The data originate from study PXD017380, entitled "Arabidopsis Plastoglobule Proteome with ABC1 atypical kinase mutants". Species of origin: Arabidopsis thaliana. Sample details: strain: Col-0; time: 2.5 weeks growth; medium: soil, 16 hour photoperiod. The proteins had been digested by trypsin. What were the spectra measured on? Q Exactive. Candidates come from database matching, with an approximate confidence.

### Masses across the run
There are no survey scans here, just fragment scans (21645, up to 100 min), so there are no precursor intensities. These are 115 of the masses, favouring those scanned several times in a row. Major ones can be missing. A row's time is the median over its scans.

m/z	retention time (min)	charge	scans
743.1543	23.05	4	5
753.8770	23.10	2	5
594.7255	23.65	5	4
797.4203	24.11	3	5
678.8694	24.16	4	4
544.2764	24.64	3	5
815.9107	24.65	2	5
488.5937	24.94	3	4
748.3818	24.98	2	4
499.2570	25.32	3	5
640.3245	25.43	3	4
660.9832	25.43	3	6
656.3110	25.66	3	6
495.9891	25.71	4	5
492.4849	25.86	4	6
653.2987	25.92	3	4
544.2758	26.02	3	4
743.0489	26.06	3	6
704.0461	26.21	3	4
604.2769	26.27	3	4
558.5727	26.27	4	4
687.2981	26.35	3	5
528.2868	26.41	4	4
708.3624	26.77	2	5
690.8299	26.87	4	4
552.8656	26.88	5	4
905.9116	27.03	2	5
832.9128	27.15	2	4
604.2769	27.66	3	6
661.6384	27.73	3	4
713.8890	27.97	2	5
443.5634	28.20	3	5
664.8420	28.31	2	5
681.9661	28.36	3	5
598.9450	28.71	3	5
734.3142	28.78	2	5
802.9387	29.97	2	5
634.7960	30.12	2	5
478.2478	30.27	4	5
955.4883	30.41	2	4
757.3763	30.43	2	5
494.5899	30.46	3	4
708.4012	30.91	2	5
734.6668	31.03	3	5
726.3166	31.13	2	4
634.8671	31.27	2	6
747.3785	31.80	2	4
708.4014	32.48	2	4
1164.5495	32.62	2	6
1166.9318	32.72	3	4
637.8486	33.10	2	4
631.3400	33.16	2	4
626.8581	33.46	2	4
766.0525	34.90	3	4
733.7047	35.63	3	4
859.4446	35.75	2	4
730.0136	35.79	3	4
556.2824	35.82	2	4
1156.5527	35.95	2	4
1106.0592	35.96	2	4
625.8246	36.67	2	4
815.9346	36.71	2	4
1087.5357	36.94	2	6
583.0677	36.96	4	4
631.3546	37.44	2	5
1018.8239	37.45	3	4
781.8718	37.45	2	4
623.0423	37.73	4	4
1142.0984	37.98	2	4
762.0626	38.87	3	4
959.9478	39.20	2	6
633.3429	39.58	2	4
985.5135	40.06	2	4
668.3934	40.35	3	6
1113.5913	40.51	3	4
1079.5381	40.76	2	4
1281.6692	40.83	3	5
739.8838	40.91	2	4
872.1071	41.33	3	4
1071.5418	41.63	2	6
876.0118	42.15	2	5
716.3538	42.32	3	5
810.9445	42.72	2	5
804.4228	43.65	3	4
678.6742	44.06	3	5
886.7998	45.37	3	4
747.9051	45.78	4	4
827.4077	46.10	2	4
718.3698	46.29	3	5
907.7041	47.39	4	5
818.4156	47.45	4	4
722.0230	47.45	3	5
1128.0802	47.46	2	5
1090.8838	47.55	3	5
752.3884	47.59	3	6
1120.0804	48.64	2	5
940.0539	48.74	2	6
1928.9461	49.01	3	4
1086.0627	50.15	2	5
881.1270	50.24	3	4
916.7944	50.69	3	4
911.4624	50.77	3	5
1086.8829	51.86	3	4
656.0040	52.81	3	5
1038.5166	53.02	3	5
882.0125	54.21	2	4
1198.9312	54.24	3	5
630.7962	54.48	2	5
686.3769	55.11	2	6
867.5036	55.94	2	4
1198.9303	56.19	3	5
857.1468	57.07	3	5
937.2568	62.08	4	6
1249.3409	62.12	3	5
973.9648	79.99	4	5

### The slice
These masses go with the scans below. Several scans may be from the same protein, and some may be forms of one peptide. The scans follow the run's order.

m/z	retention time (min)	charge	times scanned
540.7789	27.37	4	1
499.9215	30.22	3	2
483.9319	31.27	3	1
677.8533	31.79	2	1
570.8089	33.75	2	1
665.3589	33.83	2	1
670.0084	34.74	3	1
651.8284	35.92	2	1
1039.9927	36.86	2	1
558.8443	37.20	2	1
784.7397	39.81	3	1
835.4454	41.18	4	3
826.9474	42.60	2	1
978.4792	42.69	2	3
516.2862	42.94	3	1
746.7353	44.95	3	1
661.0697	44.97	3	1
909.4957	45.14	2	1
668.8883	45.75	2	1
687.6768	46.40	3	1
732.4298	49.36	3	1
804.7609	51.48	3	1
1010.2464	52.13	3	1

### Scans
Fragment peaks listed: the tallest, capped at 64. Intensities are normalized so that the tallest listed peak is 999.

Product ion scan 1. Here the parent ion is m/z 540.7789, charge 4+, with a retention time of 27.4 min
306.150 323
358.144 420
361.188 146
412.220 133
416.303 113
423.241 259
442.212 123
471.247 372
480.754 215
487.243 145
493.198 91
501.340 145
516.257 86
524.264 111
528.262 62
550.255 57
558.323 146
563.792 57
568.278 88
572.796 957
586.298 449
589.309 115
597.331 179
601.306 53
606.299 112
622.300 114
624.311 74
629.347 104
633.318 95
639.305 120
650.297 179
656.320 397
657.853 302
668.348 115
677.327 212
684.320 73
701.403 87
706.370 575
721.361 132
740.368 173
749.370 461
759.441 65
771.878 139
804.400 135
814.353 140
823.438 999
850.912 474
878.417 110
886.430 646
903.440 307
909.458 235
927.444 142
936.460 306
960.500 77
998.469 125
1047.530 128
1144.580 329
What it could be:
- VSHVYYPGLPSHPEHELAK (0.99)
From: Cystathionine gamma-synthase 1, chloroplastic (CGS1, P55217)
Fragment assignments: [(306.150, "b3-H2O"), (412.220, "y7(2+)"), (423.241, "b4"), (471.247, "y13(3+)"), (480.754, "y8(2+)"), (524.264, "y9(2+)"), (563.792, "y10-H2O(2+)"), (568.278, "b5-H2O"), (572.796, "y10(2+)"), (586.298, "b5"), (589.309, "int. PGLPSH"), (597.331, "y5"), (657.853, "y12(2+)"), (677.327, "int. PEHELA"), (706.370, "y13(2+)"), (749.370, "b6"), (823.438, "y7"), (850.912, "b15(2+)"), (903.440, "b8"), (960.500, "y8"), (1047.530, "y9"), (1144.580, "y10")]

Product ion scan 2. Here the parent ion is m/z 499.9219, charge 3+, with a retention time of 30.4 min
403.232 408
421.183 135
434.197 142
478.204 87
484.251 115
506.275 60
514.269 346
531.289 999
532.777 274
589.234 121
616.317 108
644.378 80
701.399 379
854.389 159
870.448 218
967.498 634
What it could be:
- [Gln->pyro-Glu]-QQPPPPTHEQVTR (0.90)
From: RNase H type-1 domain-containing protein (AXX17_At5g35100, A0A178UH41)
Fragment assignments: [(434.197, "b4"), (484.251, "y8(2+)"), (532.777, "y9(2+)"), (870.448, "y7"), (967.498, "y8")]

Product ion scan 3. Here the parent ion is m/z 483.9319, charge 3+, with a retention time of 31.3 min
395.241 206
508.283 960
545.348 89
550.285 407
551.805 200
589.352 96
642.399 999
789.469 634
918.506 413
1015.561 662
What it could be:
- FVTSPEFPLKER (0.99)
From: Serine hydroxymethyltransferase 3, chloroplastic (SHM3, Q94JQ3)
Fragment assignments: [(395.241, "y6(2+)"), (508.283, "y8(2+)"), (545.348, "y4"), (551.805, "y9(2+)"), (642.399, "y5"), (789.469, "y6"), (918.506, "y7"), (1015.561, "y8")]

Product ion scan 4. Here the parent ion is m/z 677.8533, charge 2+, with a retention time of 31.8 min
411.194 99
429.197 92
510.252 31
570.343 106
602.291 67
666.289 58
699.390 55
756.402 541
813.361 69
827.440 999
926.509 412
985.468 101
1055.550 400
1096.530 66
What it could be:
- EGIEVAGENALPR (0.99)
From: Beta-amylase 6 (BAM6, Q8L762)
Fragment assignments: [(429.197, "b4"), (510.252, "b5-H2O"), (570.343, "y5"), (756.402, "y7"), (827.440, "y8"), (926.509, "y9"), (1055.550, "y10")]

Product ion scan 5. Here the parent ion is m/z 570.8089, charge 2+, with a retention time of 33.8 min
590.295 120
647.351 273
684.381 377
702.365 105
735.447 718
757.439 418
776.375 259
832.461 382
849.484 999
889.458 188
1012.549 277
What it could be:
- GAYNSFQILK (0.90)
From: Pheophorbide a oxygenase, chloroplastic (PAO, Q9FYC2)
Fragment assignments: [(735.447, "y6"), (832.461, "y7-NH3"), (849.484, "y7"), (1012.549, "y8")]

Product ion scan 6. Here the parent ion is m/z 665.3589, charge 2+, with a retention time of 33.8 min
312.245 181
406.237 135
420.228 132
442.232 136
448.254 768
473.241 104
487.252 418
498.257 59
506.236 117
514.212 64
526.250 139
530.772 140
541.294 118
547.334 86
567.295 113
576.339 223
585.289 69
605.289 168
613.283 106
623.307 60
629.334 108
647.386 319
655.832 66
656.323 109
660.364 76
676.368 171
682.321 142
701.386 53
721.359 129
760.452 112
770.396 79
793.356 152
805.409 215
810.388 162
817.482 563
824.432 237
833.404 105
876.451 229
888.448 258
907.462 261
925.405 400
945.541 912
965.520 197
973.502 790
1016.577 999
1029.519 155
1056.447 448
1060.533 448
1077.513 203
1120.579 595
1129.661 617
What it could be:
- VGISPAEEVPFGK (0.99)
From: Pentatricopeptide repeat (PPR) superfamily protein (AXX17_At1g57940, A0A178WJJ1)
Fragment assignments: [(448.254, "y4"), (473.241, "int. EVPF"), (487.252, "y9(2+)"), (526.250, "int. PAEEV"), (530.772, "y10(2+)"), (547.334, "y5"), (623.307, "int. PAEEVP"), (676.368, "y6"), (805.409, "y7"), (876.451, "y8"), (973.502, "y9"), (1060.533, "y10")]
Apparently also in the isolation window: VVIAGAGLAGLSTAK/2 at m/z 664.40, with y6 576.339, y9 817.482, y11 945.541, y12 1016.577, y13 1129.661

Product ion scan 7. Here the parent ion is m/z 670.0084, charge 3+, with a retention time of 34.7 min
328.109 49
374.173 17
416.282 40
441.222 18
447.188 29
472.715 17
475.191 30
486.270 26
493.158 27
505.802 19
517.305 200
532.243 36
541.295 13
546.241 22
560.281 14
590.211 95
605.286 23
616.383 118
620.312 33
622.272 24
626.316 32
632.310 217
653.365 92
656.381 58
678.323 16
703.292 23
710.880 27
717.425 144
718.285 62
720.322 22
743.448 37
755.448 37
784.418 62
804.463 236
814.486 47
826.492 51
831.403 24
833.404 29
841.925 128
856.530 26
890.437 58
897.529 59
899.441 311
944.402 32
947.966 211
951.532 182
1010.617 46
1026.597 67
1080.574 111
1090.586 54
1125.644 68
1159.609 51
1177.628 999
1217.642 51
What it could be:
- LPDDFDKPEFSTVTIQR (0.99)
From: Pheophorbide a oxygenase, chloroplastic (PAO, Q9FYC2)
Fragment assignments: [(374.173, "int. PEF"), (493.158, "int. DDFD"), (590.211, "int. PDDFD"), (616.383, "y5"), (632.310, "y16(3+)"), (653.365, "y11(2+)"), (703.292, "b6"), (710.880, "y12(2+)"), (717.425, "y6"), (784.418, "y13(2+)"), (804.463, "y7"), (841.925, "y14(2+)"), (890.437, "y15-H2O(2+)"), (899.441, "y15(2+)"), (947.966, "y16(2+)"), (951.532, "y8"), (1080.574, "y9"), (1159.609, "y10-H2O"), (1177.628, "y10")]

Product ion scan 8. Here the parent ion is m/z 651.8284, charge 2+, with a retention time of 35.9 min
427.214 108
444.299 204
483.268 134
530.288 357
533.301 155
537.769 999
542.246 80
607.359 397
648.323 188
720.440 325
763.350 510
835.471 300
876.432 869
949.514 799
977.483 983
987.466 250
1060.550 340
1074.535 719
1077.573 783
What it could be:
- DLPTLDDSLADK (0.99)
From: Trigger factor-like protein TIG, Chloroplastic (TIG, Q8S9L5)
Fragment assignments: [(533.301, "y5"), (537.769, "y10(2+)"), (542.246, "int. PTLDD"), (648.323, "y6"), (763.350, "y7"), (876.432, "y8"), (977.483, "y9"), (1074.535, "y10")]
Apparently also in the isolation window: LLQNDLYLGVR/2 at m/z 652.37, with y5 607.359, y6 720.440, y7 835.471, y8 949.514, y9 1077.573

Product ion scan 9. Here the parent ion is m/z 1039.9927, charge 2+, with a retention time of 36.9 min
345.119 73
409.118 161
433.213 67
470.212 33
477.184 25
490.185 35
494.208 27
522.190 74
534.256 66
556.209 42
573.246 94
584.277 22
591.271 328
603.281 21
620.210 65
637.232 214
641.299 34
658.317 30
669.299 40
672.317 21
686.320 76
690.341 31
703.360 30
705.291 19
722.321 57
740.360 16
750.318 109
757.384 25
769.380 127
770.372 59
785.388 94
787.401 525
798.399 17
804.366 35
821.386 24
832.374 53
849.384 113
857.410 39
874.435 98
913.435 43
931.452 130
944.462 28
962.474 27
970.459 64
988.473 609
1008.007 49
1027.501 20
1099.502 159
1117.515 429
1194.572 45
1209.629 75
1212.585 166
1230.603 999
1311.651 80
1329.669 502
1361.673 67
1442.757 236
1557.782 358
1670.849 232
What it could be:
- M[Oxidation]NM[Oxidation]LDLVLEGGSPVGTDNGK (0.99)
From: Probable carotenoid cleavage dioxygenase 4, chloroplastic (CCD4, O49675)
Fragment assignments: [(409.118, "b3"), (534.256, "y5"), (591.271, "y6"), (620.210, "b5-NH3"), (637.232, "b5"), (686.320, "b6-CH4SO"), (690.341, "y7"), (722.321, "a6"), (750.318, "b6"), (769.380, "y8-H2O"), (770.372, "y8-NH3"), (785.388, "b7-CH4SO"), (787.401, "y8"), (832.374, "b7-NH3"), (849.384, "b7"), (857.410, "y9-NH3"), (874.435, "y9"), (913.435, "y10-H2O"), (931.452, "y10"), (944.462, "b8-H2O"), (962.474, "b8"), (970.459, "y11-H2O"), (988.473, "y11"), (1099.502, "y12-H2O"), (1117.515, "y12"), (1212.585, "y13-H2O"), (1230.603, "y13"), (1311.651, "y14-H2O"), (1329.669, "y14"), (1442.757, "y15"), (1557.782, "y16"), (1670.849, "y17")]

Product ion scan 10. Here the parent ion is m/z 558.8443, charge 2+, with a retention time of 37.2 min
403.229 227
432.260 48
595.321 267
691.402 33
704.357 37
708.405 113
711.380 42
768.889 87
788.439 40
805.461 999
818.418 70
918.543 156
What it could be:
- VVIPIYSLGR (0.99)
From: hypothetical protein (AT9943_LOCUS21970, A0A7G2FM15)
Fragment assignments: [(403.229, "y7(2+)"), (432.260, "y4"), (595.321, "y5"), (708.405, "y6"), (788.439, "y7-NH3"), (805.461, "y7"), (918.543, "y8")]

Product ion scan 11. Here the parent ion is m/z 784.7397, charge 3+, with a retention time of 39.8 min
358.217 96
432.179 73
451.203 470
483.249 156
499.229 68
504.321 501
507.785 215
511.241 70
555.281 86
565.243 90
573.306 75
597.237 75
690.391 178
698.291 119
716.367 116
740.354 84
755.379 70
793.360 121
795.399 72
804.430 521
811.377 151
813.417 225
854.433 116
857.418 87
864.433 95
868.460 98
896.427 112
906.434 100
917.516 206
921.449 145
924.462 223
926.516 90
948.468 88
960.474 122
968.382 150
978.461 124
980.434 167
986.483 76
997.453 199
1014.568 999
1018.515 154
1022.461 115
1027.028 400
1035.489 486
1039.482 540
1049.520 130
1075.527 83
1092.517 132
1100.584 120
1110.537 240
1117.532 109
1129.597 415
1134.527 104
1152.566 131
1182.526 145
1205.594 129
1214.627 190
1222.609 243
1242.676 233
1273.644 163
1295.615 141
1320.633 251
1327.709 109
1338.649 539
What it could be:
- WIGSSNHNTLLDPLNGEPFIK (0.90)
From: Delta-1-pyrroline-5-carboxylate dehydrogenase 12A1, mitochondrial (ALDH12A1, Q8VZC3)
Fragment assignments: [(358.217, "int. PFI"), (499.229, "b9(2+)"), (504.321, "y4"), (507.785, "y9(2+)"), (690.391, "y6"), (804.430, "y7"), (917.516, "y8"), (980.434, "b9-NH3"), (997.453, "b9"), (1014.568, "y9"), (1018.515, "y19-NH3(2+)"), (1027.028, "y19(2+)"), (1092.517, "b10-H2O"), (1110.537, "b10"), (1129.597, "y10"), (1242.676, "y11"), (1320.633, "b12-H2O"), (1338.649, "b12")]

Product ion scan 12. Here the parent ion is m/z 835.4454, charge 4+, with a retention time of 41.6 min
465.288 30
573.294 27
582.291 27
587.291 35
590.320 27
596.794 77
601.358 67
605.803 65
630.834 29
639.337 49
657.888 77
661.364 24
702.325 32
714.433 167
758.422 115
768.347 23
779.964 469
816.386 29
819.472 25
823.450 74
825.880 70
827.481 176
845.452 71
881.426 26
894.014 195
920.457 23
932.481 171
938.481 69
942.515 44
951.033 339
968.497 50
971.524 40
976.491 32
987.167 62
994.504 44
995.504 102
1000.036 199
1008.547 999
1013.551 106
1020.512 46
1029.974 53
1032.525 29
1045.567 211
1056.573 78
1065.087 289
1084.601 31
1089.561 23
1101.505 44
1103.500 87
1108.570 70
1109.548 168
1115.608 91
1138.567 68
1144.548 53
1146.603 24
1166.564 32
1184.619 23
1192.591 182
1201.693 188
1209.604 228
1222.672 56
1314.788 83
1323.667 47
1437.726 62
What it could be: not identified

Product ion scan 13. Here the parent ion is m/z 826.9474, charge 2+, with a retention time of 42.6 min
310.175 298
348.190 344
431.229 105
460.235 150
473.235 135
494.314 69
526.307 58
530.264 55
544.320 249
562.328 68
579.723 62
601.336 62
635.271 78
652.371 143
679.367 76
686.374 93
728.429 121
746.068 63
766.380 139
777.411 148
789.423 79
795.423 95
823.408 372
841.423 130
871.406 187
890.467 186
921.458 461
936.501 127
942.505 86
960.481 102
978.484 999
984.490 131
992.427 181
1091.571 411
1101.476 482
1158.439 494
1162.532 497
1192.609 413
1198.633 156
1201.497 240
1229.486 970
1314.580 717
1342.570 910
What it could be: no peptide assigned

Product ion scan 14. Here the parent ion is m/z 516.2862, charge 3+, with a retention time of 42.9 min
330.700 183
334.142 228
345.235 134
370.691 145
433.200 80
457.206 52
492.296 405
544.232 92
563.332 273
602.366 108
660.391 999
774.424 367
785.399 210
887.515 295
What it could be:
- NLDFAVINPAFLGR (0.90)
From: Probable carotenoid cleavage dioxygenase 4, chloroplastic (CCD4, O49675)
Fragment assignments: [(330.700, "y6(2+)"), (334.142, "int. DFA"), (492.296, "y4"), (544.232, "b5-NH3"), (563.332, "y5"), (660.391, "y6"), (774.424, "y7"), (887.515, "y8")]

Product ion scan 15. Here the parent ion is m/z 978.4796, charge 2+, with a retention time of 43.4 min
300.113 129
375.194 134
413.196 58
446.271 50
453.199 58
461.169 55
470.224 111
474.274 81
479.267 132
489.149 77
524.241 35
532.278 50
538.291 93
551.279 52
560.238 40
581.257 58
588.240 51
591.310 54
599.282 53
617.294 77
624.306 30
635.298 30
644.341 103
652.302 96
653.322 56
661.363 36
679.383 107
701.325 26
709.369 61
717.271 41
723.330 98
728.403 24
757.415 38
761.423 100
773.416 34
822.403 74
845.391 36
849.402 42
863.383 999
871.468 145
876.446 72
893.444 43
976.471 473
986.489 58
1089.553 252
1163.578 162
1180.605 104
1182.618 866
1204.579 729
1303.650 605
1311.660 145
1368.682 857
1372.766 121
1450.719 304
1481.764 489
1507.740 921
What it could be: none found
Part of the spectrum fits: IFNVLGEPVDNLGPVDTR/2 at m/z 978.02, with b4 474.274, y7 757.415, b7 773.416, y8 871.468, y9 986.489, y11 1182.618, y12 1311.660, y13 1368.682, y14 1481.764

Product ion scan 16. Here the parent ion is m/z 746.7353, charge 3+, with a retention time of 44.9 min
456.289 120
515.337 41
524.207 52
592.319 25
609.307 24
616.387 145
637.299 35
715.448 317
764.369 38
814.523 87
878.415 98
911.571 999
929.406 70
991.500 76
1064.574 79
What it could be:
- FFNDIYELEGVPVVTVQLR (0.90)
From: Zeta-carotene desaturase, chloroplastic/chromoplastic (ZDS1, Q38893)
Fragment assignments: [(456.289, "y8(2+)"), (515.337, "y4"), (609.307, "a5"), (616.387, "y5"), (637.299, "b5"), (715.448, "y6"), (814.523, "y7"), (911.571, "y8"), (929.406, "b7")]

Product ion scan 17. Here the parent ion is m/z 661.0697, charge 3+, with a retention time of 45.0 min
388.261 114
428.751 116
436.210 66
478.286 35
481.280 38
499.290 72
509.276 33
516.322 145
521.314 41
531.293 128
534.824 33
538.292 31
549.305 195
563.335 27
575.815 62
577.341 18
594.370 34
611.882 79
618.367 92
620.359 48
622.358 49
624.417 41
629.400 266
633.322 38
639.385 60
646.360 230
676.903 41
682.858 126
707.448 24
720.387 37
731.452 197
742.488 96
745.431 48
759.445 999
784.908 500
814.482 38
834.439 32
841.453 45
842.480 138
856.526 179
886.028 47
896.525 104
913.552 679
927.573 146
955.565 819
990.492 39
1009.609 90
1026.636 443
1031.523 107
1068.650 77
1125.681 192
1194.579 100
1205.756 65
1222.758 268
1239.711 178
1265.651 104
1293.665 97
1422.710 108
What it could be:
- LPPGPSPLPVIGNLLQLQK (0.90)
- PLPGPSPLPVIGNLLQLQK (0.05)
From: Cytochrome P450 83A1 (CYP83A1, P48421)
Fragment assignments (first sequence): [(388.261, "y3"), (481.280, "int. PVIGN"), (499.290, "y4-NH3"), (516.322, "y4"), (521.314, "a6"), (531.293, "b6-H2O"), (549.305, "b6"), (611.882, "y11(2+)"), (618.367, "a7"), (629.400, "y5"), (646.360, "b7"), (731.452, "a8"), (742.488, "y6"), (759.445, "b8"), (856.526, "y7"), (886.028, "y17(2+)"), (896.525, "y8-NH3"), (913.552, "y8"), (927.573, "a10"), (955.565, "b10"), (1009.609, "y9-NH3"), (1026.636, "y9"), (1068.650, "b11"), (1125.681, "b12"), (1222.758, "y11"), (1239.711, "b13")]

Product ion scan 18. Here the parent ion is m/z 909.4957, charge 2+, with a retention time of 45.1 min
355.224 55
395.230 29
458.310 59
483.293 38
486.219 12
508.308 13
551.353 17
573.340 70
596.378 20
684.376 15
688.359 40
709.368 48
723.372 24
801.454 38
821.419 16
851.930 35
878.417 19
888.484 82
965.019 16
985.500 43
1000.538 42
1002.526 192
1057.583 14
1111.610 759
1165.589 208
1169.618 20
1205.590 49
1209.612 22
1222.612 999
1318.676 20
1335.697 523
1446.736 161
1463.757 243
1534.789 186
What it could be:
- GILAQLGYNSLDDIIGR (0.99)
From: Ferredoxin-dependent glutamate synthase 1, chloroplastic/mitochondrial (GLU1, Q9ZNZ7)
Fragment assignments: [(458.310, "y4"), (483.293, "b5"), (573.340, "y5"), (596.378, "b6"), (688.359, "y6"), (723.372, "y13-H2O(2+)"), (801.454, "y7"), (888.484, "y8"), (985.500, "y9-NH3"), (1002.526, "y9"), (1165.589, "y10"), (1205.590, "y11-NH3"), (1222.612, "y11"), (1318.676, "y12-NH3"), (1335.697, "y12"), (1446.736, "y13-NH3"), (1463.757, "y13"), (1534.789, "y14")]

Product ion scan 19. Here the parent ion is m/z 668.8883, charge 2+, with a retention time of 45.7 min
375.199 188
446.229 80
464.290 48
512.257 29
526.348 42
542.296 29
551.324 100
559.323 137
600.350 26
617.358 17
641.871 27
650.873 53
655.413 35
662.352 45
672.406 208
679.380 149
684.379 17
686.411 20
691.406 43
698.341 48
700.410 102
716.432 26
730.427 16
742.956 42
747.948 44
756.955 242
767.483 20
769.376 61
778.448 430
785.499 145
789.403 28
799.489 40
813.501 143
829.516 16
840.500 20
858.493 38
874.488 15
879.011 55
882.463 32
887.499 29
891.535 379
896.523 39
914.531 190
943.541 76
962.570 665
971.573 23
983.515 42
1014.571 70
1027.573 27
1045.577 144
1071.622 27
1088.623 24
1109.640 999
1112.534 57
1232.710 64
What it could be:
- NLFAIVQSFGLK (0.99)
From: Beta-amylase 6 (BAM6, Q8L762)
Fragment assignments: [(464.290, "y4"), (542.296, "b5-NH3"), (551.324, "y5"), (559.323, "b5"), (662.352, "y6-NH3"), (679.380, "y6"), (778.448, "y7"), (891.535, "y8"), (962.570, "y9"), (1109.640, "y10")]
Apparently also in the isolation window: GYWQELIETLAWAHER/3 at m/z 668.00, with y4 512.257, y5 698.341, y6 769.376, y7 882.463, y8 983.515

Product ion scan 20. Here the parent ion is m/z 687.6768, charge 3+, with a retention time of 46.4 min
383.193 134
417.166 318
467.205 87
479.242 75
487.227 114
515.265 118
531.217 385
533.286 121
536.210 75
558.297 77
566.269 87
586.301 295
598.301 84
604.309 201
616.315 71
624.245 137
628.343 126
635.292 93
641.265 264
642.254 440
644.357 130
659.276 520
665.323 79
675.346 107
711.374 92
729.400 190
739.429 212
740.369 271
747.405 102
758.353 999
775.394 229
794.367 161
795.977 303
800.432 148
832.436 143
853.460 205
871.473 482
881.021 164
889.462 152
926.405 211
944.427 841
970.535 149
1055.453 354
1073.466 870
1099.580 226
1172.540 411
What it could be:
- AATGFGVATLVEWVQNHSSS (0.90)
From: Leucine aminopeptidase 2, chloroplastic (LAP2, Q944P7)
Fragment assignments: [(417.166, "y4"), (487.227, "b6-H2O"), (531.217, "y5"), (586.301, "b7-H2O"), (604.309, "b7"), (641.265, "y6-H2O"), (642.254, "y6-NH3"), (659.276, "y6"), (675.346, "b8"), (758.353, "y7"), (871.473, "b10-H2O"), (926.405, "y8-H2O"), (944.427, "y8"), (970.535, "b11-H2O"), (1055.453, "y9-H2O"), (1073.466, "y9"), (1099.580, "b12-H2O"), (1172.540, "y10")]

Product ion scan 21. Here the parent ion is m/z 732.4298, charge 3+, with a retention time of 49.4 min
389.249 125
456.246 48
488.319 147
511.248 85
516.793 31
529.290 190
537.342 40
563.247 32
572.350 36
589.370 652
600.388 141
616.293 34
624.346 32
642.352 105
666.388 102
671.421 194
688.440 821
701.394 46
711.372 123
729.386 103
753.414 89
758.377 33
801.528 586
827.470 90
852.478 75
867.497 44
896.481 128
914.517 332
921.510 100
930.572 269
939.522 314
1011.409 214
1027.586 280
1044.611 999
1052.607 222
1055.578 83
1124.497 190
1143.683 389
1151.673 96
What it could be:
- LSEAQLSPLLVNELVTVITR (0.99)
From: Farnesylcysteine lyase (FCLY, P57681)
Fragment assignments: [(389.249, "y3"), (456.246, "int. LVNE"), (488.319, "y4"), (511.248, "b5-H2O"), (537.342, "int. PLLVN"), (572.350, "y10(2+)"), (589.370, "y5"), (624.346, "b6-H2O"), (642.352, "b6"), (666.388, "int. PLLVNE"), (671.421, "y6-NH3"), (688.440, "y6"), (711.372, "b7-H2O"), (729.386, "b7"), (801.528, "y7"), (921.510, "b9-H2O"), (930.572, "y8"), (939.522, "b9"), (1027.586, "y9-NH3"), (1044.611, "y9"), (1052.607, "b10"), (1143.683, "y10"), (1151.673, "b11")]

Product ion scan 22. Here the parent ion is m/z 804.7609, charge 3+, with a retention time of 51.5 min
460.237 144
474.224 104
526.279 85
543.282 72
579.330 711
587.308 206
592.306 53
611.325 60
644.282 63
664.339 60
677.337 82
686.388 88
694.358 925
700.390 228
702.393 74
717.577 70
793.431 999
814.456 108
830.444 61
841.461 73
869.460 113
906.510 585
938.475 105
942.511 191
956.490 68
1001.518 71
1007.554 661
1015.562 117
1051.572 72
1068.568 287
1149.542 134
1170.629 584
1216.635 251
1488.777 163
What it could be:
- ASSDLLLVQSDLYTLVDGFVTR (0.90)
From: UTP--glucose-1-phosphate uridylyltransferase 2 (UGP2, Q9M9P3)
Fragment assignments: [(474.224, "b5"), (579.330, "y5"), (587.308, "b6"), (677.337, "y6-NH3"), (694.358, "y6"), (700.390, "b7"), (793.431, "y7"), (906.510, "y8"), (1007.554, "y9"), (1170.629, "y10"), (1488.777, "b14-H2O")]

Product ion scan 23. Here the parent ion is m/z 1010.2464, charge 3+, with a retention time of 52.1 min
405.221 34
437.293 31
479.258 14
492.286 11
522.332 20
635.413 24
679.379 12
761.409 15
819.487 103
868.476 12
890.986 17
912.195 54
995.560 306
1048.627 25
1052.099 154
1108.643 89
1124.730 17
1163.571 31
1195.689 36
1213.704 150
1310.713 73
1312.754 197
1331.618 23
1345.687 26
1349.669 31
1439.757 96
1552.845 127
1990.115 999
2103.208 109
What it could be:
- YIQPTPILLPINILEDFTKPLSLSFR (0.90)
From: ATP synthase subunit a, chloroplastic (atpI, P56758)
Fragment assignments: [(405.221, "b3"), (522.332, "int. PTPIL"), (635.413, "int. PTPILL"), (819.487, "y7"), (995.560, "y17(2+)"), (1048.627, "y9"), (1052.099, "y18(2+)"), (1108.643, "y19(2+)"), (1195.689, "y10"), (1213.704, "y21(2+)"), (1310.713, "y11"), (1312.754, "y23(2+)"), (1439.757, "y12"), (1552.845, "y13"), (1990.115, "y17"), (2103.208, "y18")]

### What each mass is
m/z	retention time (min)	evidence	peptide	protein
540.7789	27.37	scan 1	VSHVYYPGLPSHPEHELAK	CGS1
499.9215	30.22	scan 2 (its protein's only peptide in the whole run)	[Gln->pyro-Glu]-QQPPPPTHEQVTR	RNase H type-1 domain-containing protein (A0A178UH41) (rests on one peptide)
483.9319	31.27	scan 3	FVTSPEFPLKER	SHM3
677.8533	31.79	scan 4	EGIEVAGENALPR	BAM6
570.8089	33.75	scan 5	GAYNSFQILK	PAO
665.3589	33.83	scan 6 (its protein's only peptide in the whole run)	VGISPAEEVPFGK	Pentatricopeptide repeat (PPR) superfamily protein (A0A178WJJ1) (rests on one peptide)
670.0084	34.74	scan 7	LPDDFDKPEFSTVTIQR	PAO
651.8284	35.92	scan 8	DLPTLDDSLADK	TIG
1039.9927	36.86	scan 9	M[Oxidation]NM[Oxidation]LDLVLEGGSPVGTDNGK	CCD4
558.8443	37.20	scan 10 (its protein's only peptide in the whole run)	VVIPIYSLGR	hypothetical protein (A0A7G2FM15) (rests on one peptide)
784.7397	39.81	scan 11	WIGSSNHNTLLDPLNGEPFIK	ALDH12A1
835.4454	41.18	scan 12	no label	-
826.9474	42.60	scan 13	no label	-
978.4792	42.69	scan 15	no label	-
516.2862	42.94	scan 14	NLDFAVINPAFLGR	CCD4
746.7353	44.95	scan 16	FFNDIYELEGVPVVTVQLR	ZDS1
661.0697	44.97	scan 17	LPPGPSPLPVIGNLLQLQK	CYP83A1
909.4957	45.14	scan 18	GILAQLGYNSLDDIIGR	GLU1
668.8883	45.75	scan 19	NLFAIVQSFGLK	BAM6
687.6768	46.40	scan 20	AATGFGVATLVEWVQNHSSS	LAP2
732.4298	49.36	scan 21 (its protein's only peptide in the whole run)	LSEAQLSPLLVNELVTVITR	FCLY (rests on one peptide)
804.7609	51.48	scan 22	ASSDLLLVQSDLYTLVDGFVTR	UGP2
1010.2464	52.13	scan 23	YIQPTPILLPINILEDFTKPLSLSFR	atpI

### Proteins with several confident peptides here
- Scans 4 and 19: 2 peptides of Beta-amylase 6 (BAM6, Q8L762). These scans cover residues 140-151 and 440-452 of its 577 residues.
- Scans 5 and 7: 2 peptides of Pheophorbide a oxygenase, chloroplastic (PAO, Q9FYC2). These scans cover residues 218-234 and 470-479 of its 537 residues.
- Scans 9 and 14: 2 peptides of Probable carotenoid cleavage dioxygenase 4, chloroplastic (CCD4, O49675). These scans cover residues 356-375 and 462-475 of its 595 residues.